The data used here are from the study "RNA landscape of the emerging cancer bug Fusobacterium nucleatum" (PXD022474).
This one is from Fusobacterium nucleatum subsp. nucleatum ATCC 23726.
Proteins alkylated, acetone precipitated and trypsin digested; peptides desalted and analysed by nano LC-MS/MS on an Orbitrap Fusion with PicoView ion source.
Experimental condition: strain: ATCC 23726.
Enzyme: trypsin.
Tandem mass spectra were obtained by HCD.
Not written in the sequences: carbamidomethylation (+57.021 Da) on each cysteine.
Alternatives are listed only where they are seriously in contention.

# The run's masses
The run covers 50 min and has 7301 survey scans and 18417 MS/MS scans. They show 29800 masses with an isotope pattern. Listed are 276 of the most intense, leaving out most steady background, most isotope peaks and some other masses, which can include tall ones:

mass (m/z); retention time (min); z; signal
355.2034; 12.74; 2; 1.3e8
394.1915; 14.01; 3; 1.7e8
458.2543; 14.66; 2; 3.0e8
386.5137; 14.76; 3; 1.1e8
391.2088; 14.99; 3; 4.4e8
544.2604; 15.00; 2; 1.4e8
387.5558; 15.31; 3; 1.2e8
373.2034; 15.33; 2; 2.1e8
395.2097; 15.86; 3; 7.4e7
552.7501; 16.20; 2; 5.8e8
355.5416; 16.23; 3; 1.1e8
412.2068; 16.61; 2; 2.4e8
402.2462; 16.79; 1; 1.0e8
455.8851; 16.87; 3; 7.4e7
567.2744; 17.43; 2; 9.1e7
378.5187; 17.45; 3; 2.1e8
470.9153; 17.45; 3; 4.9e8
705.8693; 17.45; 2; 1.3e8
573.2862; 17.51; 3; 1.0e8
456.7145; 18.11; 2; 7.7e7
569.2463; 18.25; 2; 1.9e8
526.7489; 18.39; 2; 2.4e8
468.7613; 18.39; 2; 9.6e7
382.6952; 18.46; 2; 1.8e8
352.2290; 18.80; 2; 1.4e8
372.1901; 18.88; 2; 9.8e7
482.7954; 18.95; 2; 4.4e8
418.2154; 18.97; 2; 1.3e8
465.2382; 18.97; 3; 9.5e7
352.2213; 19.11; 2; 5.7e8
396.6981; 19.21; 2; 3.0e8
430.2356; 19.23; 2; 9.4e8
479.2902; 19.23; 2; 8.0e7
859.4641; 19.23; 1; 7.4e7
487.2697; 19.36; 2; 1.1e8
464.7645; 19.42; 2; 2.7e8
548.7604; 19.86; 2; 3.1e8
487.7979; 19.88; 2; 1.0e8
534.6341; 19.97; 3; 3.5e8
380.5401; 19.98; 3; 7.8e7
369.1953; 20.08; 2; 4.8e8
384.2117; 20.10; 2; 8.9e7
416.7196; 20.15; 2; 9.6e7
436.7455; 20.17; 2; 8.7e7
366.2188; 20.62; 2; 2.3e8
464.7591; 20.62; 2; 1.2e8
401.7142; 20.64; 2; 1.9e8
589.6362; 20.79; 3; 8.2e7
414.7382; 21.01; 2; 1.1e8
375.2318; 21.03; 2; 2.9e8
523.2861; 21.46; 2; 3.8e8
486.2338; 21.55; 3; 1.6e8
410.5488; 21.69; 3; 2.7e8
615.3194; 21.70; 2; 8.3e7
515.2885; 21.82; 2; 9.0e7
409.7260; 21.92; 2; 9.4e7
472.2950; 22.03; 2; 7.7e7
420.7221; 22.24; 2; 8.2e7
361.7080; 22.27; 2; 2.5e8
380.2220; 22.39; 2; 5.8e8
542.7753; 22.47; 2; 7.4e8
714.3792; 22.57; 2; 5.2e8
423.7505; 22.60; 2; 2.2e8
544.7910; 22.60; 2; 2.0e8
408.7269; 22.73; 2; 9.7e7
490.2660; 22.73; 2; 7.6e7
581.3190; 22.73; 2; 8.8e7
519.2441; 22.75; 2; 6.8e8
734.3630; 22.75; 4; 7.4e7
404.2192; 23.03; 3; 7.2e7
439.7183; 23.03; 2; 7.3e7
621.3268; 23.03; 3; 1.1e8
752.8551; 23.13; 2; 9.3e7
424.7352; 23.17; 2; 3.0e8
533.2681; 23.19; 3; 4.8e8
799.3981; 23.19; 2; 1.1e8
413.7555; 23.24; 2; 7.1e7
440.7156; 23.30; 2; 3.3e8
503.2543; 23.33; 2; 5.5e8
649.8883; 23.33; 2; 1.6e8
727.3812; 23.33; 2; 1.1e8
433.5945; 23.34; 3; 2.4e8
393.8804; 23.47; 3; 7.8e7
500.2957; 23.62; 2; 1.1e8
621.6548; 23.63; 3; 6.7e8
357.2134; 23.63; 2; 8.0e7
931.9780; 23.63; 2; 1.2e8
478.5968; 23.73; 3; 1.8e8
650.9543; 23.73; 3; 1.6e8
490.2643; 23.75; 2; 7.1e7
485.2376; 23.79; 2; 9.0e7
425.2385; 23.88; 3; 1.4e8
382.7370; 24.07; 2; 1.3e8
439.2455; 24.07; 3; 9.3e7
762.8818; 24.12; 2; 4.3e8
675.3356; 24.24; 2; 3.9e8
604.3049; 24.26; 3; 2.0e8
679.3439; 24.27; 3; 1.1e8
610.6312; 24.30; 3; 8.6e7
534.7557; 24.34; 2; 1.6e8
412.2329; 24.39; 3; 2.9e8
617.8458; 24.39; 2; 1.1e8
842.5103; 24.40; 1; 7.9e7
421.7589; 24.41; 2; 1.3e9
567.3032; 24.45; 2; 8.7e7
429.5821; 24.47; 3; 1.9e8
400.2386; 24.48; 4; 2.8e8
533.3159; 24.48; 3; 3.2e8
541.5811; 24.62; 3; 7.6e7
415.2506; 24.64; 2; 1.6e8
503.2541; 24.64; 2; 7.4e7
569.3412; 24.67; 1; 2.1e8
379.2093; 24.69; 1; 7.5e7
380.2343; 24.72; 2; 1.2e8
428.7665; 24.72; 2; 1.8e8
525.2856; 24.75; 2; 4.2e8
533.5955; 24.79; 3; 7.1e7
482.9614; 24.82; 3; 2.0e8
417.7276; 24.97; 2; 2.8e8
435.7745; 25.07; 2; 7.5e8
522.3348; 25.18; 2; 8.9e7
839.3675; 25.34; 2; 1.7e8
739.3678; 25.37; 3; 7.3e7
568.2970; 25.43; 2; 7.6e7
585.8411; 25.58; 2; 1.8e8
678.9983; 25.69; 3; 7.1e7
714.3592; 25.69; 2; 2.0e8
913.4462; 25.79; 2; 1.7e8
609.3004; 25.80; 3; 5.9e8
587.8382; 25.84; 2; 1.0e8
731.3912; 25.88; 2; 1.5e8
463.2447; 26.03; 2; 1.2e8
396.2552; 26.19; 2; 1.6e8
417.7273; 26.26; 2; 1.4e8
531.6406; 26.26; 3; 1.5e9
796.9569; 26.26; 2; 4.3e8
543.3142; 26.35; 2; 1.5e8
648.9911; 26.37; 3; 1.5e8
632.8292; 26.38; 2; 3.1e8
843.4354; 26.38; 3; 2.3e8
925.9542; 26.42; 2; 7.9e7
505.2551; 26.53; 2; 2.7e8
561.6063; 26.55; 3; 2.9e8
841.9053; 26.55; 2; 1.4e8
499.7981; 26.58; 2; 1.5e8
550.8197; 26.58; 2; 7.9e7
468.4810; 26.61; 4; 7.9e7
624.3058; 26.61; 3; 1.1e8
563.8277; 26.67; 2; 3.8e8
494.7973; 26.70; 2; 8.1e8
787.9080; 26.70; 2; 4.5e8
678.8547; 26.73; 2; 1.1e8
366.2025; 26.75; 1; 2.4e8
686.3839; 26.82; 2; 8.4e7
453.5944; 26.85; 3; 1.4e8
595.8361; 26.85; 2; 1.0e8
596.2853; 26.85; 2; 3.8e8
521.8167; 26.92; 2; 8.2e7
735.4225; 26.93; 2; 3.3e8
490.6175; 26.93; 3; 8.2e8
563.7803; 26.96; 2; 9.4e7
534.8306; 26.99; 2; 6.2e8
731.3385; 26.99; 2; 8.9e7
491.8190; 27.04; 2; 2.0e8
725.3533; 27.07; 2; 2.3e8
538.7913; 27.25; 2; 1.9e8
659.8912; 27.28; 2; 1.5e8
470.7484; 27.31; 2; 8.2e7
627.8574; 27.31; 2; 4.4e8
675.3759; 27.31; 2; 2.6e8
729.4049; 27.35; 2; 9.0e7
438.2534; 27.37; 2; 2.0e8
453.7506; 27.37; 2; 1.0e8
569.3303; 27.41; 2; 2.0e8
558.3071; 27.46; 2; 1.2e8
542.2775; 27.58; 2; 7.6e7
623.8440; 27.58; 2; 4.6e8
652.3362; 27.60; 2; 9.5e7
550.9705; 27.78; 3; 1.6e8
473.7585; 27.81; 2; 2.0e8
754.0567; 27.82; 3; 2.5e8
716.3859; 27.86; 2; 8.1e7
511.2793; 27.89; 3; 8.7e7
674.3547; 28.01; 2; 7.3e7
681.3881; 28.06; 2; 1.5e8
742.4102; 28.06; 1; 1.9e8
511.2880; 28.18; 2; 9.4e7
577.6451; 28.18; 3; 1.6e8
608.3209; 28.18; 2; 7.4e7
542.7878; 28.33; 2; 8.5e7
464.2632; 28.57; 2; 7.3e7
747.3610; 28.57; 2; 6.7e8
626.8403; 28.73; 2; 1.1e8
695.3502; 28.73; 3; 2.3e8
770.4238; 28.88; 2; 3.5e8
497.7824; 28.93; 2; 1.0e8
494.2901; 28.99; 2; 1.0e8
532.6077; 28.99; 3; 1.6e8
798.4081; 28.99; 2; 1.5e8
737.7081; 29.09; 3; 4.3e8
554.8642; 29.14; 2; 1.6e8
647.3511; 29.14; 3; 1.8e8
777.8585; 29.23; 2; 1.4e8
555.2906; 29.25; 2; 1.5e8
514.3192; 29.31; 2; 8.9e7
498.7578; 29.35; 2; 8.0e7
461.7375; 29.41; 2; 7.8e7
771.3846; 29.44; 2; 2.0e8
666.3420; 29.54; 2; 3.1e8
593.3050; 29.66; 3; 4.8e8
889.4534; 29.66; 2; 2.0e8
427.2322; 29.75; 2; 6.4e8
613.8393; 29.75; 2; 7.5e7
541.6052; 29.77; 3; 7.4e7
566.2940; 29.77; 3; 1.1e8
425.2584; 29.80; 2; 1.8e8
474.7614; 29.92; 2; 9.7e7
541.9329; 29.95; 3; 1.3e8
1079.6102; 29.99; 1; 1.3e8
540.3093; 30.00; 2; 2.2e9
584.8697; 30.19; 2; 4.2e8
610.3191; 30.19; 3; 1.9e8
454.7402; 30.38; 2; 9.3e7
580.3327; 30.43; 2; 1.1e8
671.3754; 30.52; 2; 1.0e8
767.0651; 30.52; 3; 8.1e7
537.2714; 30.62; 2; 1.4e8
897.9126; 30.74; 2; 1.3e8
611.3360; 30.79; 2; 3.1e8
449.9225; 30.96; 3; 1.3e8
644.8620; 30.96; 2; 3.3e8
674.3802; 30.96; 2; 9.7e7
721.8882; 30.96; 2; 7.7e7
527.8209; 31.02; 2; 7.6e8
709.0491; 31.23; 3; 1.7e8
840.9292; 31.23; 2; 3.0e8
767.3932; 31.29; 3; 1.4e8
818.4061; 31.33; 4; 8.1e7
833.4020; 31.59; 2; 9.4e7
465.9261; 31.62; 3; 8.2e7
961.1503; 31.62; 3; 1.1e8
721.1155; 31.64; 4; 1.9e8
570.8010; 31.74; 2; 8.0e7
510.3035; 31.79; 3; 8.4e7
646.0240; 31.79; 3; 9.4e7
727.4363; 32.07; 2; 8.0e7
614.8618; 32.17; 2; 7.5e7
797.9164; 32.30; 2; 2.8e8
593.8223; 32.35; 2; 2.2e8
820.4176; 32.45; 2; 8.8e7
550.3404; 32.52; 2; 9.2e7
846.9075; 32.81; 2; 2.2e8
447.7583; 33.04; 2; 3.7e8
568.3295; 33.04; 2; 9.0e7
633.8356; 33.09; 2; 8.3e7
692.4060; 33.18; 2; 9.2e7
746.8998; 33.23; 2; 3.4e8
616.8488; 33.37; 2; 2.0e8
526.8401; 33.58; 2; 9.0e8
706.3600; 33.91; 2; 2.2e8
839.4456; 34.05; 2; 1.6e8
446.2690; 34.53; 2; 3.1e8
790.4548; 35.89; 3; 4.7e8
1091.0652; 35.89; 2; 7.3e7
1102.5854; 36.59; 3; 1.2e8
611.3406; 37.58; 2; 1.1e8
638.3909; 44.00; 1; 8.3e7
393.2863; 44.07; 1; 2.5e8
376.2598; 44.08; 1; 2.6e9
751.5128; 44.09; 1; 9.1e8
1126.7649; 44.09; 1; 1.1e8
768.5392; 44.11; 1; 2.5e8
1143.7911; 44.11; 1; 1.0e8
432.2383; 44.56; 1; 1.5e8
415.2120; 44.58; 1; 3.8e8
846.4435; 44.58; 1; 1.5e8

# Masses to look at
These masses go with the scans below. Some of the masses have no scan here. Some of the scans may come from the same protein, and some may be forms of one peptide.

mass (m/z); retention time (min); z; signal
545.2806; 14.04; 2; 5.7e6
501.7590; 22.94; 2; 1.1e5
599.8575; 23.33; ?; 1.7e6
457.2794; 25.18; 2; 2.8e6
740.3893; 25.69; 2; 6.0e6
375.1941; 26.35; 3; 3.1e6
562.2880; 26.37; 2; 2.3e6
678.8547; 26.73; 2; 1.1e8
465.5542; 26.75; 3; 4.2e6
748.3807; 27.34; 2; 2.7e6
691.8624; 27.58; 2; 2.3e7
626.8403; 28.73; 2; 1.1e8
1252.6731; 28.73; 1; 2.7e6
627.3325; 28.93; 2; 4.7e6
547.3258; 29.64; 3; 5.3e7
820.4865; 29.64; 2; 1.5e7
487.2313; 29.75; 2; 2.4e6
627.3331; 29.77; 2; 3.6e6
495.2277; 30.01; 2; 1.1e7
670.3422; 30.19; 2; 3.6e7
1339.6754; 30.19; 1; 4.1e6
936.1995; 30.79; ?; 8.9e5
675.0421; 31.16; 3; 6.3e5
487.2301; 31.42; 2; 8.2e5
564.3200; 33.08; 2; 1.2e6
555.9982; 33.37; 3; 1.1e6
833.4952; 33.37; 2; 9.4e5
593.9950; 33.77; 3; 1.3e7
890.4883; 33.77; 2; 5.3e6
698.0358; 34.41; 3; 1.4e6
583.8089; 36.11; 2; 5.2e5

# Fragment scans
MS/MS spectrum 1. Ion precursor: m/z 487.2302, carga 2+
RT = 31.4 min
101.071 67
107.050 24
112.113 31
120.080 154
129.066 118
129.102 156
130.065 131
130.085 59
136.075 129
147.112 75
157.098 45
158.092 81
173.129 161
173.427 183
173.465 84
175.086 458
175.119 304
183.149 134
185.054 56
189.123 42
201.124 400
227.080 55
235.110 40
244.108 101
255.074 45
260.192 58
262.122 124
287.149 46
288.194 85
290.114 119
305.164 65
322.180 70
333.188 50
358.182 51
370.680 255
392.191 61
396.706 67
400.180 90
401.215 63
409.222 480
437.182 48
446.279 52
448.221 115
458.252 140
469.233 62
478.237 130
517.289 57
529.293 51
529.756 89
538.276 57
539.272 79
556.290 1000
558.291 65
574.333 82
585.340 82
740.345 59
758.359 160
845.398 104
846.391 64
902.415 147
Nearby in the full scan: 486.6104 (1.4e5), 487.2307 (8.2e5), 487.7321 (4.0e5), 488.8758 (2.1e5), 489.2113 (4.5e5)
Labelled peaks: 101.071 -> a2 | 120.080 -> F immonium | 129.066 -> b2 | 158.092 -> y1-NH3 | 175.119 -> y1 | 235.110 -> int(FS) | 290.114 -> int(SW[Oxidation]) | 305.164 -> y2-NH3 | 370.680 -> y5-H2O(2+) | 392.191 -> y3-NH3 | 409.222 -> y3 | 437.182 -> int(SW[Oxidation]F) | 538.276 -> y4-H2O | 539.272 -> y4-NH3 | 556.290 -> y4 | 740.345 -> y5-H2O | 758.359 -> y5 | 845.398 -> y6 | 902.415 -> y7
Matches:
1. AGSW[Oxidation]FSFR 0.90

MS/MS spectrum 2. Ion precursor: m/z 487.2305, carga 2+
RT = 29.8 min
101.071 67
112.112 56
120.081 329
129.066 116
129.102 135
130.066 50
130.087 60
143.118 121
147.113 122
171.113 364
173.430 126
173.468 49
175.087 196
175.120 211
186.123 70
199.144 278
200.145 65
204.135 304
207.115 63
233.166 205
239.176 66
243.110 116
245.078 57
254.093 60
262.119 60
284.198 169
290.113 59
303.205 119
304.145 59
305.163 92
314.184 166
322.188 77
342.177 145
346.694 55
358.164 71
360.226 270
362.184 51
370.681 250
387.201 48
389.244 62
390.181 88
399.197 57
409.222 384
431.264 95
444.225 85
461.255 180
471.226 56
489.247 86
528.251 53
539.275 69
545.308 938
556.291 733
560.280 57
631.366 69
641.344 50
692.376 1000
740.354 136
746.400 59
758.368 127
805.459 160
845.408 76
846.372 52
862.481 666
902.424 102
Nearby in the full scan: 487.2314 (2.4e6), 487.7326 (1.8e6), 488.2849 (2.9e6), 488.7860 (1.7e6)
The same precursor as scan 1, but 2 min earlier. Recurring here: that scan's b2, y1, y3, y4, y5, y6 and y7.
Labelled peaks: 101.071 -> a2 | 120.081 -> F immonium | 129.066 -> b2 | 175.120 -> y1 | 305.163 -> y2-NH3 | 322.188 -> y2 | 370.681 -> y5-H2O(2+) | 409.222 -> y3 | 556.291 -> y4 | 740.354 -> y5-H2O | 758.368 -> y5 | 845.408 -> y6 | 902.424 -> y7
Matches:
1. AGSW[Oxidation]FSFR 0.90

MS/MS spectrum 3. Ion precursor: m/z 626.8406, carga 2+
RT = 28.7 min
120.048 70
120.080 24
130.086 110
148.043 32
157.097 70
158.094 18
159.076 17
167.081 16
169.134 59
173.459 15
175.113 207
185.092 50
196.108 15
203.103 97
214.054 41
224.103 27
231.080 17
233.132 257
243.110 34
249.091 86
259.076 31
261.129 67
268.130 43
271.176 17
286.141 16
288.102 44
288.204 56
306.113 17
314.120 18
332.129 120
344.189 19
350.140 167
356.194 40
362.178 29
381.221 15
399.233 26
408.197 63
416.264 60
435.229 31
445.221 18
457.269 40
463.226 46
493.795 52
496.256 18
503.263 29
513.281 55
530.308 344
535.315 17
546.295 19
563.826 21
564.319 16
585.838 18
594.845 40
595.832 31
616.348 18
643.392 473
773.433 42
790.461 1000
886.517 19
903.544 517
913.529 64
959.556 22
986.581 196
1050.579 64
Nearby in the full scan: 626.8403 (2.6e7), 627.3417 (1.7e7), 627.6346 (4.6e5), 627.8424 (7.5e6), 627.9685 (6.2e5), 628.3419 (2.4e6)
Labelled peaks: 120.080 -> F immonium | 158.094 -> y1-NH3 | 185.092 -> b2-H2O | 203.103 -> b2 | 231.080 -> int(TM[Oxidation]-H2O) | 233.132 -> int(M[Oxidation]I-CO) | 243.110 -> int(NQ) | 249.091 -> int(TM[Oxidation]) | 261.129 -> int(M[Oxidation]I) | 271.176 -> y2-NH3 | 286.141 -> b3-CH4SO | 288.204 -> y2 | 332.129 -> b3-H2O | 350.140 -> b3 | 356.194 -> int(INQ) | 362.178 -> int(TM[Oxidation]I) | 399.233 -> y3-NH3 | 408.197 -> int(M[Oxidation]IF) | 416.264 -> y3 | 435.229 -> a4 | 463.226 -> b4 | 503.263 -> int(FINQ) | 513.281 -> y4-NH3 | 530.308 -> y4 | 546.295 -> b5-CH4SO | 594.845 -> prec-CH4SO(2+) | 643.392 -> y5 | 773.433 -> y6-NH3 | 790.461 -> y6 | 886.517 -> y7-NH3 | 903.544 -> y7 | 986.581 -> y8-CH4SO | 1050.579 -> y8
Matches:
1. TTM[Oxidation]IFINQIR 0.99

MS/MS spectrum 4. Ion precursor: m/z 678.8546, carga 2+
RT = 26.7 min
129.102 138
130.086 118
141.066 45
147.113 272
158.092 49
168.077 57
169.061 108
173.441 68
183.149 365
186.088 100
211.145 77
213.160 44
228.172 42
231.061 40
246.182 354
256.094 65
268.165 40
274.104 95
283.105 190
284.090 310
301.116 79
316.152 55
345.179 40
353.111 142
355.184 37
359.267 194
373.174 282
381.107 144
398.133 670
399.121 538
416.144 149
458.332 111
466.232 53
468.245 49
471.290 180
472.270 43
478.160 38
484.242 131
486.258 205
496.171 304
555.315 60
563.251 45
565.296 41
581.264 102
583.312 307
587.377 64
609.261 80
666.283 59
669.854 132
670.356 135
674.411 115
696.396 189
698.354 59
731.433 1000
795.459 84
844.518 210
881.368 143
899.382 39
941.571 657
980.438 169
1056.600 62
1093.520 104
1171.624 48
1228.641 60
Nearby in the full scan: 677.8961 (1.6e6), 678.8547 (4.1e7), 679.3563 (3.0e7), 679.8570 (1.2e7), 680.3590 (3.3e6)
Labelled peaks: 129.102 -> y1-H2O | 130.086 -> y1-NH3 | 147.113 -> y1 | 158.092 -> a2 | 168.077 -> b2-H2O | 169.061 -> b2-NH3 | 183.149 -> int(PI-CO) | 186.088 -> b2 | 211.145 -> int(PI) | 213.160 -> int(VI) | 228.172 -> y2-H2O | 231.061 -> int(DD) | 246.182 -> y2 | 256.094 -> int(GSE-H2O) | 268.165 -> int(PIG) | 274.104 -> int(GSE) | 283.105 -> b3-H2O | 284.090 -> b3-NH3 | 301.116 -> b3 | 316.152 -> int(SEV) | 359.267 -> y3 | 373.174 -> int(GSEV) | 398.133 -> b4-H2O | 399.121 -> b4-NH3 | 416.144 -> b4 | 458.332 -> y4 | 471.290 -> y9(2+) | 484.242 -> int(PIGSE) | 496.171 -> b5-NH3 | 583.312 -> int(PIGSEV) | 587.377 -> y5 | 609.261 -> b6-NH3 | 666.283 -> b7-NH3 | 669.854 -> prec-H2O(2+) | 670.356 -> prec-H2O(2+) iso1 | 674.411 -> y6 | 731.433 -> y7 | 844.518 -> y8 | 881.368 -> b9-H2O | 899.382 -> b9 | 941.571 -> y9 | 980.438 -> b10-H2O | 1056.600 -> y10 | 1093.520 -> b11-H2O | 1171.624 -> y11 | 1228.641 -> y12
Matches:
1. QGDDPIGSEVIVK 0.99

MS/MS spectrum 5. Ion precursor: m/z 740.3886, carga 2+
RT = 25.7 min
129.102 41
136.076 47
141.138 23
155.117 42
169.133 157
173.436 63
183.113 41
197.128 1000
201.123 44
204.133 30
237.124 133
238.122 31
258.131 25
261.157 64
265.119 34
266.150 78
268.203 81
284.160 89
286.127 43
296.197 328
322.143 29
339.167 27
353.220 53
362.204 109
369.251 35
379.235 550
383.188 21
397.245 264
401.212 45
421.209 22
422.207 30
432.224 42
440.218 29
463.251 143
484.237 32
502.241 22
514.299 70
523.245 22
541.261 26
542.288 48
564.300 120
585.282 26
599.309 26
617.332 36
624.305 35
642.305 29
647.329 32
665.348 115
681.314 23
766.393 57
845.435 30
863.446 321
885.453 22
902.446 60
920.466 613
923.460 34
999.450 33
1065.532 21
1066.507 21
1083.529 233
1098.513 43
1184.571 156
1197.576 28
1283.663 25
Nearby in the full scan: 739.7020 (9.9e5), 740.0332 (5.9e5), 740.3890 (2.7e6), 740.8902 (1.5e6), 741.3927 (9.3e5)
Labelled peaks: 129.102 -> y1-H2O | 136.076 -> Y immonium | 169.133 -> a2 | 183.113 -> int(VT-H2O) | 197.128 -> b2 | 201.123 -> int(VT) | 204.133 -> y2 | 237.124 -> int(TY-CO) | 261.157 -> y3 | 265.119 -> int(TY) | 268.203 -> a3 | 296.197 -> b3 | 362.204 -> y4 | 369.251 -> a4 | 379.235 -> b4-H2O | 397.245 -> b4 | 421.209 -> int(GVTY) | 432.224 -> y9(2+) | 463.251 -> y5 | 564.300 -> y6 | 599.309 -> b6-H2O | 617.332 -> b6 | 647.329 -> y7-H2O | 665.348 -> y7 | 766.393 -> y8 | 845.435 -> y9-H2O | 863.446 -> y9 | 902.446 -> y10-H2O | 920.466 -> y10 | 1065.532 -> y11-H2O | 1066.507 -> y11-NH3 | 1083.529 -> y11 | 1184.571 -> y12 | 1283.663 -> y13
Matches:
1. [Delta:H(2)C(2)]-IGVTYGPTTTTTGGK 0.85
2. other 0.15

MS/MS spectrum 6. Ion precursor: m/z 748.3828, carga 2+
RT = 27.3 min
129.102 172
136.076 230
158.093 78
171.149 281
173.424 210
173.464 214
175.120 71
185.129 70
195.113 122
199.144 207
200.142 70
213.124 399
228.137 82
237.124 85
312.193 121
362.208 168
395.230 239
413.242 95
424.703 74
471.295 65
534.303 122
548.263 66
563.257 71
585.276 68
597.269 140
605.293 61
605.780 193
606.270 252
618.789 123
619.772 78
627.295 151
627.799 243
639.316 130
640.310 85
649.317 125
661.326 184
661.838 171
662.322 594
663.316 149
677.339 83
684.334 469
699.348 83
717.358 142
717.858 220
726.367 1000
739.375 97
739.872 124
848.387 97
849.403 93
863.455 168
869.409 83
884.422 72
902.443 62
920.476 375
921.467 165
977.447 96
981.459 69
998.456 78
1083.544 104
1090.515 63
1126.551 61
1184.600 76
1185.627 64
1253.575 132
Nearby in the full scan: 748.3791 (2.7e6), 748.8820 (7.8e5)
Labelled peaks: 129.102 -> y1-H2O | 136.076 -> Y immonium | 185.129 -> a2 | 195.113 -> b2-H2O | 213.124 -> b2 | 312.193 -> b3 | 362.208 -> y4 | 395.230 -> b4-H2O | 413.242 -> b4 | 661.838 -> y14-H2O(2+) | 662.322 -> y14-NH3(2+) | 739.375 -> prec-H2O(2+) | 739.872 -> prec-NH3(2+) | 863.455 -> y9 | 920.476 -> y10 | 1083.544 -> y11 | 1184.600 -> y12
Matches:
1. [Acetyl]-IGVTYGPTTTTTGGK 0.35
2. other 0.65

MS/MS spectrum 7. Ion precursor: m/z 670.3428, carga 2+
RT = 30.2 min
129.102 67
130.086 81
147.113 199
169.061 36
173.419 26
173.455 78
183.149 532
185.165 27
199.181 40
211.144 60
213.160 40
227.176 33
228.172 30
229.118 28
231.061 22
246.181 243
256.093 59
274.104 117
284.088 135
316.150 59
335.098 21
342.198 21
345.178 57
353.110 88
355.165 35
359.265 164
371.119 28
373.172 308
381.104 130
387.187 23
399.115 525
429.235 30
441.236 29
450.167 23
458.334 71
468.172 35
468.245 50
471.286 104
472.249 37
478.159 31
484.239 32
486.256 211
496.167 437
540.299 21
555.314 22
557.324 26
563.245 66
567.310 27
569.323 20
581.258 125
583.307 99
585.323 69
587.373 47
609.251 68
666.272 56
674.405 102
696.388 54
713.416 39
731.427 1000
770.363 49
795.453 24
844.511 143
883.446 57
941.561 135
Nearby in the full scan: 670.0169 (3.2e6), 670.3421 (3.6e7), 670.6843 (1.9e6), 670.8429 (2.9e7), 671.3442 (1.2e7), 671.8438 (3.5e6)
Relative to scan 4, the neutral mass is about 17.02 Da lighter. The peaks in common include scan 4's y3, y4, y5, y6, y7, y8, y9 and y9(2+). Moved by the same mass: that scan's b2 to 169.061, b3 to 284.088, b4 to 399.115.
Labelled peaks: 129.102 -> y1-H2O | 130.086 -> y1-NH3 | 147.113 -> y1 | 169.061 -> b2 | 183.149 -> int(PI-CO) | 185.165 -> int(VI-CO) | 211.144 -> int(PI) | 213.160 -> int(VI) | 228.172 -> y2-H2O | 229.118 -> int(EV) | 231.061 -> int(DD) | 246.181 -> y2 | 256.093 -> a3 | 274.104 -> int(GSE) | 284.088 -> b3 | 316.150 -> int(SEV) | 359.265 -> y3 | 371.119 -> a4 | 373.172 -> int(GSEV) | 381.104 -> b4-H2O | 387.187 -> int(IGSE) | 399.115 -> b4 | 429.235 -> int(SEVI) | 458.334 -> y4 | 468.172 -> a5 | 471.286 -> y9(2+) | 478.159 -> b5-H2O | 484.239 -> int(PIGSE) | 496.167 -> b5 | 581.258 -> a6 | 583.307 -> int(PIGSEV) | 587.373 -> y5 | 609.251 -> b6 | 666.272 -> b7 | 674.405 -> y6 | 713.416 -> y7-H2O | 731.427 -> y7 | 844.511 -> y8 | 941.561 -> y9
Matches:
1. [Gln->pyro-Glu]-QGDDPIGSEVIVK 0.99

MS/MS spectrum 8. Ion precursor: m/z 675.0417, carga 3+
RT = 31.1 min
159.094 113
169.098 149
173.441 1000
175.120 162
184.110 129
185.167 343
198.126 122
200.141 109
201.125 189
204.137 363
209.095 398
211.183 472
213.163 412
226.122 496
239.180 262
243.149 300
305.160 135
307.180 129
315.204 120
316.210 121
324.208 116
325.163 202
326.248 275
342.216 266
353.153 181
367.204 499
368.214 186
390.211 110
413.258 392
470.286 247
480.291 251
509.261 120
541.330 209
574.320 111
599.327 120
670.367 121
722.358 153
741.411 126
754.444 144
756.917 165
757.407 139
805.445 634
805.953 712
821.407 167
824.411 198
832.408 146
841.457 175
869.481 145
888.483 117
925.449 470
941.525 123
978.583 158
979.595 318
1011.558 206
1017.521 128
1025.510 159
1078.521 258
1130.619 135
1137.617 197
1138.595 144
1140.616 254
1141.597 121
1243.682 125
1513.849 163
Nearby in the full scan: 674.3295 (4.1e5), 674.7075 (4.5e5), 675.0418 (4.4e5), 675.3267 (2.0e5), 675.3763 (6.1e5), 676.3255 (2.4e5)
Labelled peaks: 198.126 -> b4-H2O(2+) | 204.137 -> y2 | 226.122 -> b2-NH3 | 243.149 -> b2 | 324.208 -> b3-H2O | 342.216 -> b3 | 367.204 -> y3 | 413.258 -> b4 | 470.286 -> int(PPFK) | 480.291 -> y4 | 599.327 -> int(PPFKE) | 670.367 -> int(PPFKEA) | 754.444 -> b7 | 756.917 -> y13(2+) | 805.445 -> y14(2+) | 805.953 -> y14(2+) iso1 | 869.481 -> y7 | 1011.558 -> b9 | 1140.616 -> y10
Matches:
1. NKVAPPFKEAAFEILYGK picked at isotope +1 0.99

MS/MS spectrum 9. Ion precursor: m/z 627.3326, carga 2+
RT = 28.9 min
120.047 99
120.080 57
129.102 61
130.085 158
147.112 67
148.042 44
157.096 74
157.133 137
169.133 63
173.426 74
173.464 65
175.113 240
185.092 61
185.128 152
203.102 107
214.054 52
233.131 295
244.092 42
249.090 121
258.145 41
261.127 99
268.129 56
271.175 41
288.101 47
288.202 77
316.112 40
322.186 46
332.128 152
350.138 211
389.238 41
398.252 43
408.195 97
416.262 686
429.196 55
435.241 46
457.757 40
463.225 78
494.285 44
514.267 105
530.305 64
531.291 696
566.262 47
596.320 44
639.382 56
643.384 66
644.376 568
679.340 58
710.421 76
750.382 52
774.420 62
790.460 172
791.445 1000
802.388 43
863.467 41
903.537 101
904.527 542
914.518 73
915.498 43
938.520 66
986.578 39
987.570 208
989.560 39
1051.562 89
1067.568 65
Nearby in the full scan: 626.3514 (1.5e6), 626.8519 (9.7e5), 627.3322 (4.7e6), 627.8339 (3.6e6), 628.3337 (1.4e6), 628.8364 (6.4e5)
Compared with scan 3, this peptide measures about 0.98 Da heavier. The peaks in common include scan 3's b2, b3, b4, y2 and y3. Shifted by that mass: that scan's y4 to 531.291, y5 to 644.376, y6 to 791.445, y7 to 904.527, y8 to 1051.562.
Labelled peaks: 120.080 -> F immonium | 185.092 -> b2-H2O | 203.102 -> b2 | 233.131 -> int(M[Oxidation]I-CO) | 244.092 -> int(N[Deamidated]Q) | 249.090 -> int(TM[Oxidation]) | 261.127 -> int(M[Oxidation]I) | 271.175 -> y2-NH3 | 288.202 -> y2 | 332.128 -> b3-H2O | 350.138 -> b3 | 398.252 -> y3-H2O | 408.195 -> int(M[Oxidation]IF) | 416.262 -> y3 | 463.225 -> b4 | 514.267 -> y4-NH3 | 531.291 -> y4 | 644.376 -> y5 | 774.420 -> y6-NH3 | 791.445 -> y6 | 904.527 -> y7 | 987.570 -> y8-CH4SO | 1051.562 -> y8
Matches:
1. TTM[Oxidation]IFIN[Deamidated]QIR 0.98

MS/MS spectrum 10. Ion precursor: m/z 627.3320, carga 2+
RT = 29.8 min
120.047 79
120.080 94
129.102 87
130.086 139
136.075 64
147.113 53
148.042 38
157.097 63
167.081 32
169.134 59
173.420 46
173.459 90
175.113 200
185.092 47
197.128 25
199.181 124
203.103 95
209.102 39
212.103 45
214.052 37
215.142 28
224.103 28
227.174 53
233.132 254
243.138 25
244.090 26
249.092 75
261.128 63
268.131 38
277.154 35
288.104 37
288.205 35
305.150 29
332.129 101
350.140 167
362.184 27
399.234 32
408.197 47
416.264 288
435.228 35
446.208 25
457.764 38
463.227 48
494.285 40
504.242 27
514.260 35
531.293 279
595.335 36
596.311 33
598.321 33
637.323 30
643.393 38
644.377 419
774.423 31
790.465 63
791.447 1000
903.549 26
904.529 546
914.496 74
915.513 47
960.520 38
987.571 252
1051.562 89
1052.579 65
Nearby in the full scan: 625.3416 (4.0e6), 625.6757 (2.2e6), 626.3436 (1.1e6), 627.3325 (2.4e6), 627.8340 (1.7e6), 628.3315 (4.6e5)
Same precursor as scan 9. The peaks in common include that scan's b4, y2, y3, y4, y5, y6, y7 and y8.
Labelled peaks: 120.080 -> F immonium | 185.092 -> b2-H2O | 203.103 -> b2 | 233.132 -> int(M[Oxidation]I-CO) | 249.092 -> int(TM[Oxidation]) | 261.128 -> int(M[Oxidation]I) | 288.205 -> y2 | 332.129 -> b3-H2O | 350.140 -> b3 | 399.234 -> y3-NH3 | 408.197 -> int(M[Oxidation]IF) | 416.264 -> y3 | 435.228 -> a4 | 463.227 -> b4 | 514.260 -> y4-NH3 | 531.293 -> y4 | 595.335 -> prec-CH4SO(2+) | 644.377 -> y5 | 774.423 -> y6-NH3 | 791.447 -> y6 | 904.529 -> y7 | 987.571 -> y8-CH4SO | 1051.562 -> y8
Matches:
1. TTM[Oxidation]IFIN[Deamidated]QIR 0.99

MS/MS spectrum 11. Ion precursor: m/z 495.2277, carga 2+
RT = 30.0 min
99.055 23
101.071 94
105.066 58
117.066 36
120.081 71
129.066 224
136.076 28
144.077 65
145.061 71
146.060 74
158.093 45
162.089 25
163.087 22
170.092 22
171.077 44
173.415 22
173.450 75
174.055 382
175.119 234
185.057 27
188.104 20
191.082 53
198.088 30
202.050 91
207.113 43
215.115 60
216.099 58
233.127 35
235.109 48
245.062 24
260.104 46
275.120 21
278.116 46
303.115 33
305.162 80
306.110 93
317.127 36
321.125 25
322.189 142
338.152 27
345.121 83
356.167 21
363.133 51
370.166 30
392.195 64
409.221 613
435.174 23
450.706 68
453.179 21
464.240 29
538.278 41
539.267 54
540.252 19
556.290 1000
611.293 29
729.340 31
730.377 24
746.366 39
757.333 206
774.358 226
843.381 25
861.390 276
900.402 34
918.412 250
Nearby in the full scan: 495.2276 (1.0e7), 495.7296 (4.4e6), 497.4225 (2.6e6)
Relative to scan 2, the neutral mass is about 15.99 Da heavier. Shared peaks include scan 2's b2, y1, y2, y3 and y4. Shifted by that mass: that scan's y5 to 774.358, y6 to 861.390, y7 to 918.412.
Labelled peaks: 101.071 -> a2 | 117.066 -> int(GS-CO) | 120.081 -> F immonium | 129.066 -> b2 | 145.061 -> int(GS) | 158.093 -> y1-NH3 | 175.119 -> y1 | 188.104 -> a3 | 198.088 -> b3-H2O | 207.113 -> int(FS-CO) | 216.099 -> b3 | 235.109 -> int(FS) | 278.116 -> int(SW[Dioxidation]-CO) | 305.162 -> y2-NH3 | 306.110 -> int(SW[Dioxidation]) | 322.189 -> y2 | 345.121 -> int(GSW[Dioxidation]-H2O) | 363.133 -> int(GSW[Dioxidation]) | 392.195 -> y3-NH3 | 409.221 -> y3 | 450.706 -> y7-H2O(2+) | 453.179 -> int(SW[Dioxidation]F) | 538.278 -> y4-H2O | 539.267 -> y4-NH3 | 556.290 -> y4 | 757.333 -> y5-NH3 | 774.358 -> y5 | 843.381 -> y6-H2O | 861.390 -> y6 | 900.402 -> y7-H2O | 918.412 -> y7
Matches:
1. AGSW[Dioxidation]FSFR 0.90

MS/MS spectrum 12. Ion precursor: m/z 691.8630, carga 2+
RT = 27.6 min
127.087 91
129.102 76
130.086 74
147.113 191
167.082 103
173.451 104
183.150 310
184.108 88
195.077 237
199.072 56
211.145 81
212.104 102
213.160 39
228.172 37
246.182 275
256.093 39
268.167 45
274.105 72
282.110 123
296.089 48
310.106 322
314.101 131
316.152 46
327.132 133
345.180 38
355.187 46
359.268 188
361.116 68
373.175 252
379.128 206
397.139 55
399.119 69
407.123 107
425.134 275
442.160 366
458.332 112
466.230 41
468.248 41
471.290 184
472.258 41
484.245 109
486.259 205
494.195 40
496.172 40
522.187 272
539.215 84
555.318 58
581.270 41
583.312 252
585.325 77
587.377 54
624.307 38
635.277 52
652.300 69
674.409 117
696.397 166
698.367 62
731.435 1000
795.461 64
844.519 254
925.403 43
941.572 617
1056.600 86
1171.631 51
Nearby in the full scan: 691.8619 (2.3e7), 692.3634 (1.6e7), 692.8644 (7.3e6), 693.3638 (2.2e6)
Relative to scan 4, this peptide measures about 26.02 Da heavier. The peaks in common include that scan's y5, y6, y7, y8, y9, y9(2+), y10 and y11. Moved by the same mass: scan 4's b2 to 212.104, b3 to 327.132, b4 to 442.160, b9 to 925.403.
Labelled peaks: 127.087 -> a1 | 129.102 -> y1-H2O | 130.086 -> y1-NH3 | 147.113 -> y1 | 183.150 -> int(PI-CO) | 184.108 -> a2 | 195.077 -> b2-NH3 | 211.145 -> int(PI) | 212.104 -> b2 | 213.160 -> int(VI) | 228.172 -> y2-H2O | 246.182 -> y2 | 256.093 -> int(GSE-H2O) | 268.167 -> int(PIG) | 274.105 -> int(GSE) | 310.106 -> b3-NH3 | 316.152 -> int(SEV) | 327.132 -> b3 | 359.268 -> y3 | 373.175 -> int(GSEV) | 425.134 -> b4-NH3 | 442.160 -> b4 | 458.332 -> y4 | 471.290 -> y9(2+) | 484.245 -> int(PIGSE) | 522.187 -> b5-NH3 | 539.215 -> b5 | 583.312 -> int(PIGSEV) | 587.377 -> y5 | 624.307 -> a6 | 635.277 -> b6-NH3 | 652.300 -> b6 | 674.409 -> y6 | 731.435 -> y7 | 844.519 -> y8 | 925.403 -> b9 | 941.572 -> y9 | 1056.600 -> y10 | 1171.631 -> y11
Matches:
1. [Delta:H(2)C(2)]-QGDDPIGSEVIVK 0.80
2. other 0.20

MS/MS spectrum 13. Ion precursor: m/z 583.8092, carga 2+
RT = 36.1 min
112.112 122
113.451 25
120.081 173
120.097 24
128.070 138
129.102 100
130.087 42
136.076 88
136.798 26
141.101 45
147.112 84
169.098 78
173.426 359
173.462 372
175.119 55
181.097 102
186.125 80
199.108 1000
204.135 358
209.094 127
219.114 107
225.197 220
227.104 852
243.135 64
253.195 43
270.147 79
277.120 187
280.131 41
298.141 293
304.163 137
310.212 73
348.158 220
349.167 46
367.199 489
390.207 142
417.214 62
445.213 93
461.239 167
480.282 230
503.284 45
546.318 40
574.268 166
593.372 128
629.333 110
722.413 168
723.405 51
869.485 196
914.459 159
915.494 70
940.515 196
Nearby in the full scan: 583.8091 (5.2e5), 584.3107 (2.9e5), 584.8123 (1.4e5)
Labelled peaks: 120.081 -> F immonium | 128.070 -> a1 | 129.102 -> y1-H2O | 130.087 -> y1-NH3 | 136.076 -> Y immonium | 147.112 -> y1 | 186.125 -> y2-H2O | 199.108 -> a2 | 204.135 -> y2 | 209.094 -> b2-H2O | 219.114 -> int(AF) | 227.104 -> b2 | 243.135 -> int(EI) | 270.147 -> a3 | 277.120 -> int(FE) | 280.131 -> b3-H2O | 298.141 -> b3 | 348.158 -> int(AFE) | 367.199 -> y3 | 390.207 -> int(FEI) | 417.214 -> a4 | 445.213 -> b4 | 461.239 -> int(AFEI) | 480.282 -> y4 | 593.372 -> y5 | 722.413 -> y6 | 869.485 -> y7 | 940.515 -> y8
Matches:
1. [Delta:H(2)C(2)]-EAAFEILYGK 0.80
2. other 0.20

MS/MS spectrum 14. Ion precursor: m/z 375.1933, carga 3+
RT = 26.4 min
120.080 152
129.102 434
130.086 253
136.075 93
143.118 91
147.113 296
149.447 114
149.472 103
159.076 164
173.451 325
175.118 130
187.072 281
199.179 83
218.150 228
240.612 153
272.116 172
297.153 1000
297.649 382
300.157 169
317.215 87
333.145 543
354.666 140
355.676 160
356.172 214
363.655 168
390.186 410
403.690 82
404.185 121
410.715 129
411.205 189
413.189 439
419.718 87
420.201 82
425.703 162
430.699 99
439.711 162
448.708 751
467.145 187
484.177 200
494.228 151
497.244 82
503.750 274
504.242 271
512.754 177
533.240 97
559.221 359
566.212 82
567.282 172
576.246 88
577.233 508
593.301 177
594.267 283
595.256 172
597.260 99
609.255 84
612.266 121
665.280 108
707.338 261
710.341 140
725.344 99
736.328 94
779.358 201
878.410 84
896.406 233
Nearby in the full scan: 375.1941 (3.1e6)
Labelled peaks: 129.102 -> a2 | 130.086 -> y1-NH3 | 147.113 -> y1 | 218.150 -> y2 | 300.157 -> int(GEI) | 317.215 -> y3 | 354.666 -> y7-NH3(2+) | 410.715 -> y8-H2O(2+) | 411.205 -> y8-NH3(2+) | 419.718 -> y8(2+) | 503.750 -> y10-H2O(2+) | 504.242 -> y10-NH3(2+) | 512.754 -> y10(2+) | 594.267 -> y6-H2O | 612.266 -> y6 | 665.280 -> b6 | 707.338 -> y7-H2O | 725.344 -> y7 | 736.328 -> b7
Matches:
1. VGEIIDAAVAK with a calcium ion in place of two protons (+37.947 Da) (unlocalised) 0.90

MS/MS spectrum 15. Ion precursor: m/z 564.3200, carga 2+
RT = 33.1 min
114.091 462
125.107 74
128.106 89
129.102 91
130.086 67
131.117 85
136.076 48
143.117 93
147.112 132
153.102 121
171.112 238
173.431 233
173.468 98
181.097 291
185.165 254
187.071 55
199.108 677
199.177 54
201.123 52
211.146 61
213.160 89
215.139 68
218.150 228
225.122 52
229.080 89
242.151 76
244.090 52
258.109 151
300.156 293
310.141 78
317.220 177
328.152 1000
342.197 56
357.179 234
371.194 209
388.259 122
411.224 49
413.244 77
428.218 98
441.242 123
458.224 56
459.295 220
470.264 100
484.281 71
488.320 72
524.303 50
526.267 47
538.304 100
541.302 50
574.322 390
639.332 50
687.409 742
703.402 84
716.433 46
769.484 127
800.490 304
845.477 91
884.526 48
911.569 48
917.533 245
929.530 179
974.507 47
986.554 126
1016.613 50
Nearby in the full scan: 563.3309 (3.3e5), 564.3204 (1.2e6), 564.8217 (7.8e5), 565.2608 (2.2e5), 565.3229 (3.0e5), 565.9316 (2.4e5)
Relative to scan 14, the neutral mass is about 4.07 Da heavier. Shared peaks include scan 14's y1, y2 and y3.
Labelled peaks: 114.091 -> a1 | 129.102 -> y1-H2O | 130.086 -> y1-NH3 | 147.112 -> y1 | 171.112 -> a2 | 181.097 -> b2-H2O | 187.071 -> int(GE) | 199.108 -> b2 | 201.123 -> y2-NH3 | 218.150 -> y2 | 242.151 -> int(AAV) | 258.109 -> int(DAA) | 300.156 -> a3 | 310.141 -> b3-H2O | 317.220 -> y3 | 328.152 -> b3 | 357.179 -> int(DAAV) | 371.194 -> int(IDAA) | 388.259 -> y4 | 413.244 -> a4 | 441.242 -> b4 | 459.295 -> y5 | 574.322 -> y6 | 687.409 -> y7 | 800.490 -> y8 | 929.530 -> y9 | 986.554 -> y10
Matches:
1. [Acetyl]-VGEIIDAAVAK 0.85
2. other 0.15

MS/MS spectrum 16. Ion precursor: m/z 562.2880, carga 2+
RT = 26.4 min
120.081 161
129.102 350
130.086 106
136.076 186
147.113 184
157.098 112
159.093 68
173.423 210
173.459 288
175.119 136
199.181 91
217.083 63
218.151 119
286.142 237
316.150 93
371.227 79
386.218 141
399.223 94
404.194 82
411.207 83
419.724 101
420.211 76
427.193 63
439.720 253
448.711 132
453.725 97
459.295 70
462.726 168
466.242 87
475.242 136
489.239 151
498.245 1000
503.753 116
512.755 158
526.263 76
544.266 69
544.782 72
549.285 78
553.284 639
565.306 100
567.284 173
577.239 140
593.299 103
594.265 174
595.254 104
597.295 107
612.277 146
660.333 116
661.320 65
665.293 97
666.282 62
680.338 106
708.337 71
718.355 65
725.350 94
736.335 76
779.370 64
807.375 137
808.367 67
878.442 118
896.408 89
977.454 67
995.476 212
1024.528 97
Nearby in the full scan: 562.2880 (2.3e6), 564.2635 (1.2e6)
The same neutral mass as scan 14, in a different charge state and at about the same time. Shared peaks include scan 14's b6, y1, y2, y6, y7, y8(2+) and y10(2+).
Labelled peaks: 129.102 -> a2 | 130.086 -> y1-NH3 | 147.113 -> y1 | 157.098 -> b2 | 218.151 -> y2 | 286.142 -> b3 | 371.227 -> y4-NH3 | 399.223 -> b4 | 411.207 -> y8-NH3(2+) | 419.724 -> y8(2+) | 459.295 -> y5 | 475.242 -> y9-H2O(2+) | 503.753 -> y10-H2O(2+) | 512.755 -> y10(2+) | 553.284 -> prec-H2O(2+) | 594.265 -> y6-H2O | 612.277 -> y6 | 665.293 -> b6 | 708.337 -> y7-NH3 | 725.350 -> y7 | 977.454 -> b10
Matches:
1. VGEIIDAAVAK + a calcium ion in place of two protons (+37.947 Da) (site open) 0.90

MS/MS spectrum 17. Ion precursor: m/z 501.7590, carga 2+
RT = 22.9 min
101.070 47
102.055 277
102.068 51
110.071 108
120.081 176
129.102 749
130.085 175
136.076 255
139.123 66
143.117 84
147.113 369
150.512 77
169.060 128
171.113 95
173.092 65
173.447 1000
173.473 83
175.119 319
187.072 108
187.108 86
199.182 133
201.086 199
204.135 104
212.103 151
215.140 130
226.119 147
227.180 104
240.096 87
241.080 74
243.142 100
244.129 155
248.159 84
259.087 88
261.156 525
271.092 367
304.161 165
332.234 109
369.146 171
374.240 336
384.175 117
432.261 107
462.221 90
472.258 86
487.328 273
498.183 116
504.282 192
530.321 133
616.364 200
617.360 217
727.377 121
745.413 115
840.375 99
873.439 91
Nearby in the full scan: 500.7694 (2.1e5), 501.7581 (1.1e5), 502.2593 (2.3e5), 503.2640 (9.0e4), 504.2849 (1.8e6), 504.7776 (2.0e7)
Labelled peaks: 102.055 -> a1 | 129.102 -> y1-H2O | 130.085 -> y1-NH3 | 147.113 -> y1 | 169.060 -> b2-H2O | 187.072 -> b2 | 240.096 -> b3-H2O | 244.129 -> y2-NH3 | 261.156 -> y2 | 369.146 -> b4-H2O | 374.240 -> y3 | 487.328 -> y4 | 498.183 -> b5-H2O | 616.364 -> y5 | 745.413 -> y6
Matches:
1. EGAEEILNK 0.99

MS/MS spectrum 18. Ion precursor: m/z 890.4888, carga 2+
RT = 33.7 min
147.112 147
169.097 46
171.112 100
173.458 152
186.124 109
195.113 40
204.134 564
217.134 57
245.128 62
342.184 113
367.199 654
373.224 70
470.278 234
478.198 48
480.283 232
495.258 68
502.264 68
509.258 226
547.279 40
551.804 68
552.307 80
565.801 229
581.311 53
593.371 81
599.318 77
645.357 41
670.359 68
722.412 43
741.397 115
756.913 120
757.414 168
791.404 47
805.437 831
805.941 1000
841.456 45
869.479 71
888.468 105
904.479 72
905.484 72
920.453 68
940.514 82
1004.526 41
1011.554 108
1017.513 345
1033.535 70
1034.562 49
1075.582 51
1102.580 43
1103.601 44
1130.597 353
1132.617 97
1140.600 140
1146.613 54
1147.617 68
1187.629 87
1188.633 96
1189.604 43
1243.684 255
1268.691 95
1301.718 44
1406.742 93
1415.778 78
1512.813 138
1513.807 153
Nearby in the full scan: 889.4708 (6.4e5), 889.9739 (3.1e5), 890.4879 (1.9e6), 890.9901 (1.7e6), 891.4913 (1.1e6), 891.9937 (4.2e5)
Labelled peaks: 147.112 -> y1 | 171.112 -> b2 | 186.124 -> y2-H2O | 204.134 -> y2 | 342.184 -> int(PPF) | 367.199 -> y3 | 373.224 -> int(PFK) | 470.278 -> int(PPFK) | 480.283 -> y4 | 502.264 -> int(PFKE) | 593.371 -> y5 | 599.318 -> int(PPFKE) | 670.359 -> int(PPFKEA) | 722.412 -> y6 | 756.913 -> y13(2+) | 757.414 -> y13(2+) iso1 | 805.437 -> y14(2+) | 805.941 -> y14(2+) iso1 | 869.479 -> y7 | 940.514 -> y8 | 1011.554 -> y9 | 1140.600 -> y10 | 1187.629 -> b11 | 1188.633 -> b11 iso1 | 1268.691 -> y11 | 1415.778 -> y12 | 1512.813 -> y13 | 1513.807 -> y13 iso1
Matches:
1. VAPPFKEAAFEILYGK 0.99

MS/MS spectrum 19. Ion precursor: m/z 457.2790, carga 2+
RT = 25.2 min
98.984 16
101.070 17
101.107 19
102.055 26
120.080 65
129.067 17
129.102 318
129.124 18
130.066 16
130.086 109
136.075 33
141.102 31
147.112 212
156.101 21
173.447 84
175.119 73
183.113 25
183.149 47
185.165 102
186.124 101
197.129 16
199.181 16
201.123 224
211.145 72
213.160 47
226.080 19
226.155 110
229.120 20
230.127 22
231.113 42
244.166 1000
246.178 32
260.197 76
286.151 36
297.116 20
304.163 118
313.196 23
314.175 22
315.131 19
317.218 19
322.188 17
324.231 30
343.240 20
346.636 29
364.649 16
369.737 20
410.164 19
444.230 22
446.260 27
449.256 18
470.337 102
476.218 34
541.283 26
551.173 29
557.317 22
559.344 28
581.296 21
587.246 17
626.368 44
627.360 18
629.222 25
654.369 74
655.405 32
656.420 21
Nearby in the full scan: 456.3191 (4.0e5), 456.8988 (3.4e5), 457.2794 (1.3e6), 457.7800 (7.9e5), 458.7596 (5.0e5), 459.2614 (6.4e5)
Labelled peaks: none
Matches: unassigned

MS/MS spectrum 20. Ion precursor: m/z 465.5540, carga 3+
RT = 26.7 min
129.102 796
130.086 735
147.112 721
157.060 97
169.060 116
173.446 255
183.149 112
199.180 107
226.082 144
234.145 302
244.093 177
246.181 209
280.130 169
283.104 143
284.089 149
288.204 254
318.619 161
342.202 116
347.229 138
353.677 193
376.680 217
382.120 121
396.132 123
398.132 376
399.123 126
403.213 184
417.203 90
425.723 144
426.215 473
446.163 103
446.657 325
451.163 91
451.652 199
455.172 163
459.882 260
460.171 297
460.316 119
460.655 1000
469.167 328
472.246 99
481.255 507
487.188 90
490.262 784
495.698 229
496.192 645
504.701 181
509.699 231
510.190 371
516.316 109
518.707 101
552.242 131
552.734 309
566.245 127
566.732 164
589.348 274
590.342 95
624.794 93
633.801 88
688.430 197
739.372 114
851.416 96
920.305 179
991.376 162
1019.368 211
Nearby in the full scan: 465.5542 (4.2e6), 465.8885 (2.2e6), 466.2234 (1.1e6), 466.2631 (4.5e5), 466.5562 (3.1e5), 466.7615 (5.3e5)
Labelled peaks: 129.102 -> y1-H2O | 130.086 -> y1-NH3 | 147.112 -> y1 | 169.060 -> b2-NH3 | 246.181 -> y2 | 283.104 -> b3-H2O | 284.089 -> b3-NH3 | 376.680 -> y7-NH3(2+) | 398.132 -> b4-H2O | 459.882 -> prec-NH3(3+) | 481.255 -> y9-H2O(2+) | 490.262 -> y9(2+) | 624.794 -> y12-H2O(2+) | 633.801 -> y12(2+) | 920.305 -> b9-NH3 | 1019.368 -> b10-NH3
Matches:
1. QGDDPIGSEVIVK + a calcium ion in place of two protons (+37.947 Da) (site open) 0.40
2. other 0.60

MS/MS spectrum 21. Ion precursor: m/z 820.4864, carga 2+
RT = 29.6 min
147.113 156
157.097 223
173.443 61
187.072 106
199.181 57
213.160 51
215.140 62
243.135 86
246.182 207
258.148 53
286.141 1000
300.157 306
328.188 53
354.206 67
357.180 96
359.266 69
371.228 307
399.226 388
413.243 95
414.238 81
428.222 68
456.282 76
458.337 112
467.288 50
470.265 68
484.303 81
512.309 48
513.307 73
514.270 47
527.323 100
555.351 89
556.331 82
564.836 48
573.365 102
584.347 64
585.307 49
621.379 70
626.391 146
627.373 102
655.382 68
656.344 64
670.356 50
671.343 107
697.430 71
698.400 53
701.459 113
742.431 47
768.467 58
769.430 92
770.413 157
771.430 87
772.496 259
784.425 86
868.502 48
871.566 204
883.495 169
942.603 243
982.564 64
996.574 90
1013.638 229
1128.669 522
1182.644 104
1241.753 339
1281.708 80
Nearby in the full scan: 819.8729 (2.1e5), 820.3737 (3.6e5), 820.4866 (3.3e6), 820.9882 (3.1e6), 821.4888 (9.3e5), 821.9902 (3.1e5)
Compared with scan 16, this peptide measures about 516.40 Da heavier. The peaks in common include scan 16's b2, b3, b4 and y1. Moved by the same mass: scan 16's y6 to 1128.669 (y11 here), y7 to 1241.753 (y12 here).
Labelled peaks: 147.113 -> y1 | 157.097 -> b2 | 187.072 -> int(GE) | 213.160 -> int(VI) | 215.140 -> int(EI-CO) | 243.135 -> int(EI) | 246.182 -> y2 | 258.148 -> a3 | 286.141 -> b3 | 300.157 -> int(GEI) | 328.188 -> int(DVI) | 357.180 -> int(DAAV) | 359.266 -> y3 | 371.228 -> a4 | 399.226 -> b4 | 413.243 -> int(GEII) | 414.238 -> int(VAKD) | 456.282 -> int(KDVI) | 458.337 -> y4 | 512.309 -> b5 | 555.351 -> y5-H2O | 556.331 -> y5-NH3 | 564.836 -> y11(2+) | 573.365 -> y5 | 621.379 -> y12(2+) | 701.459 -> y6 | 772.496 -> y7 | 871.566 -> y8 | 942.603 -> y9 | 1013.638 -> y10 | 1128.669 -> y11 | 1182.644 -> b12 | 1241.753 -> y12 | 1281.708 -> b13
Matches:
1. VGEIIDAAVAKDVIVK 0.99

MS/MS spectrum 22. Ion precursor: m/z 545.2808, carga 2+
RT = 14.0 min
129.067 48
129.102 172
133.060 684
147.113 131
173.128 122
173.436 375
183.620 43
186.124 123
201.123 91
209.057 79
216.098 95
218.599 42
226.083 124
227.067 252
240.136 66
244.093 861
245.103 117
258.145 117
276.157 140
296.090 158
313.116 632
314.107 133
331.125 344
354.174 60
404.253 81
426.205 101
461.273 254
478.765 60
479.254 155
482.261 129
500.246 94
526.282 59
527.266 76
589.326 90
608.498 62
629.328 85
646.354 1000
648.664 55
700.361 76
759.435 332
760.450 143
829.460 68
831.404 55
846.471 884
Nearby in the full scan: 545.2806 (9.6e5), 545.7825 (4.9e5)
Labelled peaks: 129.102 -> y1-H2O | 147.113 -> y1 | 173.128 -> int(SI-CO) | 186.124 -> int(GK) | 201.123 -> int(SI) | 216.098 -> a2 | 226.083 -> b2-H2O | 227.067 -> b2-NH3 | 244.093 -> b2 | 258.145 -> y2-H2O | 276.157 -> y2 | 313.116 -> b3-H2O | 331.125 -> b3 | 404.253 -> y3 | 426.205 -> b4-H2O | 461.273 -> y4 | 478.765 -> y9-H2O(2+) | 479.254 -> y9-NH3(2+) | 589.326 -> y5 | 629.328 -> y6-NH3 | 646.354 -> y6 | 759.435 -> y7 | 846.471 -> y8
Matches:
1. DQSIGQGKEK 0.99

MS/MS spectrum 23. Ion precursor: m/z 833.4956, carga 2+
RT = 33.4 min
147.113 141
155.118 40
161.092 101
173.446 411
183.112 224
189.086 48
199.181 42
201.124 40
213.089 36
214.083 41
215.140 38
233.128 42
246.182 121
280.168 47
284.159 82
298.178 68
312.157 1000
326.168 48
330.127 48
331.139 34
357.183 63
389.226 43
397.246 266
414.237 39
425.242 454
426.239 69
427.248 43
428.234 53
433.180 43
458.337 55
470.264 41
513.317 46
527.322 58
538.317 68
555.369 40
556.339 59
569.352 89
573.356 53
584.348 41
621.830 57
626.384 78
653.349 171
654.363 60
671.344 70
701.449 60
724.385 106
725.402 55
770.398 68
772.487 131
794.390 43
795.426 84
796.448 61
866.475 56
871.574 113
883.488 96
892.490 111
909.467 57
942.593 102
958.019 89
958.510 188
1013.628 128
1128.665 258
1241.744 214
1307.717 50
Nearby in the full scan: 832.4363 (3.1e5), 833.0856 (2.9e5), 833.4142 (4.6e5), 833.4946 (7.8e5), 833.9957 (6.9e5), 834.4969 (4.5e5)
Compared with scan 21, the neutral mass is about 26.02 Da heavier. Shared peaks include scan 21's y5, y6, y7, y8, y9, y10, y11 and y12. Shifted by that mass: that scan's b2 to 183.112, b3 to 312.157, b4 to 425.242, b5 to 538.317, b13 to 1307.717.
Labelled peaks: 147.113 -> y1 | 155.118 -> a2 | 183.112 -> b2 | 246.182 -> y2 | 284.159 -> a3 | 312.157 -> b3 | 397.246 -> a4 | 414.237 -> int(VAKD) | 425.242 -> b4 | 458.337 -> y4 | 538.317 -> b5 | 556.339 -> y5-NH3 | 573.356 -> y5 | 653.349 -> b6 | 654.363 -> b13(2+) | 701.449 -> y6 | 724.385 -> b7 | 772.487 -> y7 | 795.426 -> b8 | 871.574 -> y8 | 942.593 -> y9 | 1013.628 -> y10 | 1128.665 -> y11 | 1241.744 -> y12 | 1307.717 -> b13
Matches:
1. [Delta:H(2)C(2)]-VGEIIDAAVAKDVIVK 0.90

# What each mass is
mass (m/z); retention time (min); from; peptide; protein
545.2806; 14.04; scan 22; DQSIGQGKEK; recA
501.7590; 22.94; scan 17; EGAEEILNK; ftsA
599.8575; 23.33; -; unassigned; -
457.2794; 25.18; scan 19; unassigned; -
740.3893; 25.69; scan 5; [Delta:H(2)C(2)]-IGVTYGPTTTTTGGK; recA
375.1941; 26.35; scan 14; VGEIIDAAVAK and a calcium ion in place of two protons (+37.947 Da), position not fixed by the fragments; recA
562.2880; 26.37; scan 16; VGEIIDAAVAK, carrying a calcium ion in place of two protons (+37.947 Da) at an undetermined site; recA
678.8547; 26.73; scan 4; QGDDPIGSEVIVK; recA
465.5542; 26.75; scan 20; QGDDPIGSEVIVK, carrying a calcium ion in place of two protons (+37.947 Da) at an undetermined site (only a guess); recA, if the peptide is right
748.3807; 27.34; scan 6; [Acetyl]-IGVTYGPTTTTTGGK (only a guess); recA, if the peptide is right
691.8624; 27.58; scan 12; [Delta:H(2)C(2)]-QGDDPIGSEVIVK (uncertain); recA, if the peptide is right
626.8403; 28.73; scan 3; TTM[Oxidation]IFINQIR; recA
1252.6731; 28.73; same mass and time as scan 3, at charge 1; TTM[Oxidation]IFINQIR; recA
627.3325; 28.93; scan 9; TTM[Oxidation]IFIN[Deamidated]QIR; recA
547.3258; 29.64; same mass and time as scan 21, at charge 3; VGEIIDAAVAKDVIVK; recA
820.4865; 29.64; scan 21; VGEIIDAAVAKDVIVK; recA
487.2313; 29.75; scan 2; AGSW[Oxidation]FSFR; recA
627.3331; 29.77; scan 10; TTM[Oxidation]IFIN[Deamidated]QIR; recA
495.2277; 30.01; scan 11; AGSW[Dioxidation]FSFR; recA
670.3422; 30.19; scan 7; [Gln->pyro-Glu]-QGDDPIGSEVIVK; recA
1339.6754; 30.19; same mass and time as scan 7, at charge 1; [Gln->pyro-Glu]-QGDDPIGSEVIVK; recA
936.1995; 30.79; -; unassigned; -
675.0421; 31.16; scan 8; NKVAPPFKEAAFEILYGK picked at isotope +1; recA
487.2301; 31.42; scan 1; AGSW[Oxidation]FSFR; recA
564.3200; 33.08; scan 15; [Acetyl]-VGEIIDAAVAK; recA
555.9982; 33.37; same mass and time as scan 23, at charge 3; [Delta:H(2)C(2)]-VGEIIDAAVAKDVIVK; recA
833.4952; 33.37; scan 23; [Delta:H(2)C(2)]-VGEIIDAAVAKDVIVK; recA
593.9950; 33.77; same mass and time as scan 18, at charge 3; VAPPFKEAAFEILYGK; recA
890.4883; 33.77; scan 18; VAPPFKEAAFEILYGK; recA
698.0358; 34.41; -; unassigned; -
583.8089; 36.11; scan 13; [Delta:H(2)C(2)]-EAAFEILYGK (uncertain); recA, if the peptide is right

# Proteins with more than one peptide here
- Scans 1, 2, 3, 4, 5, 7, 8, 9, 10, 11, 14, 15, 16, 18, 21, 22 and 23: 9 peptides of Protein RecA (recA, Q8RFY0). These scans cover residues 201-210, 213-227, 247-259, 263-280 and 285-318 of its 378 residues. Scans 6, 12, 13 and 20 may belong here too.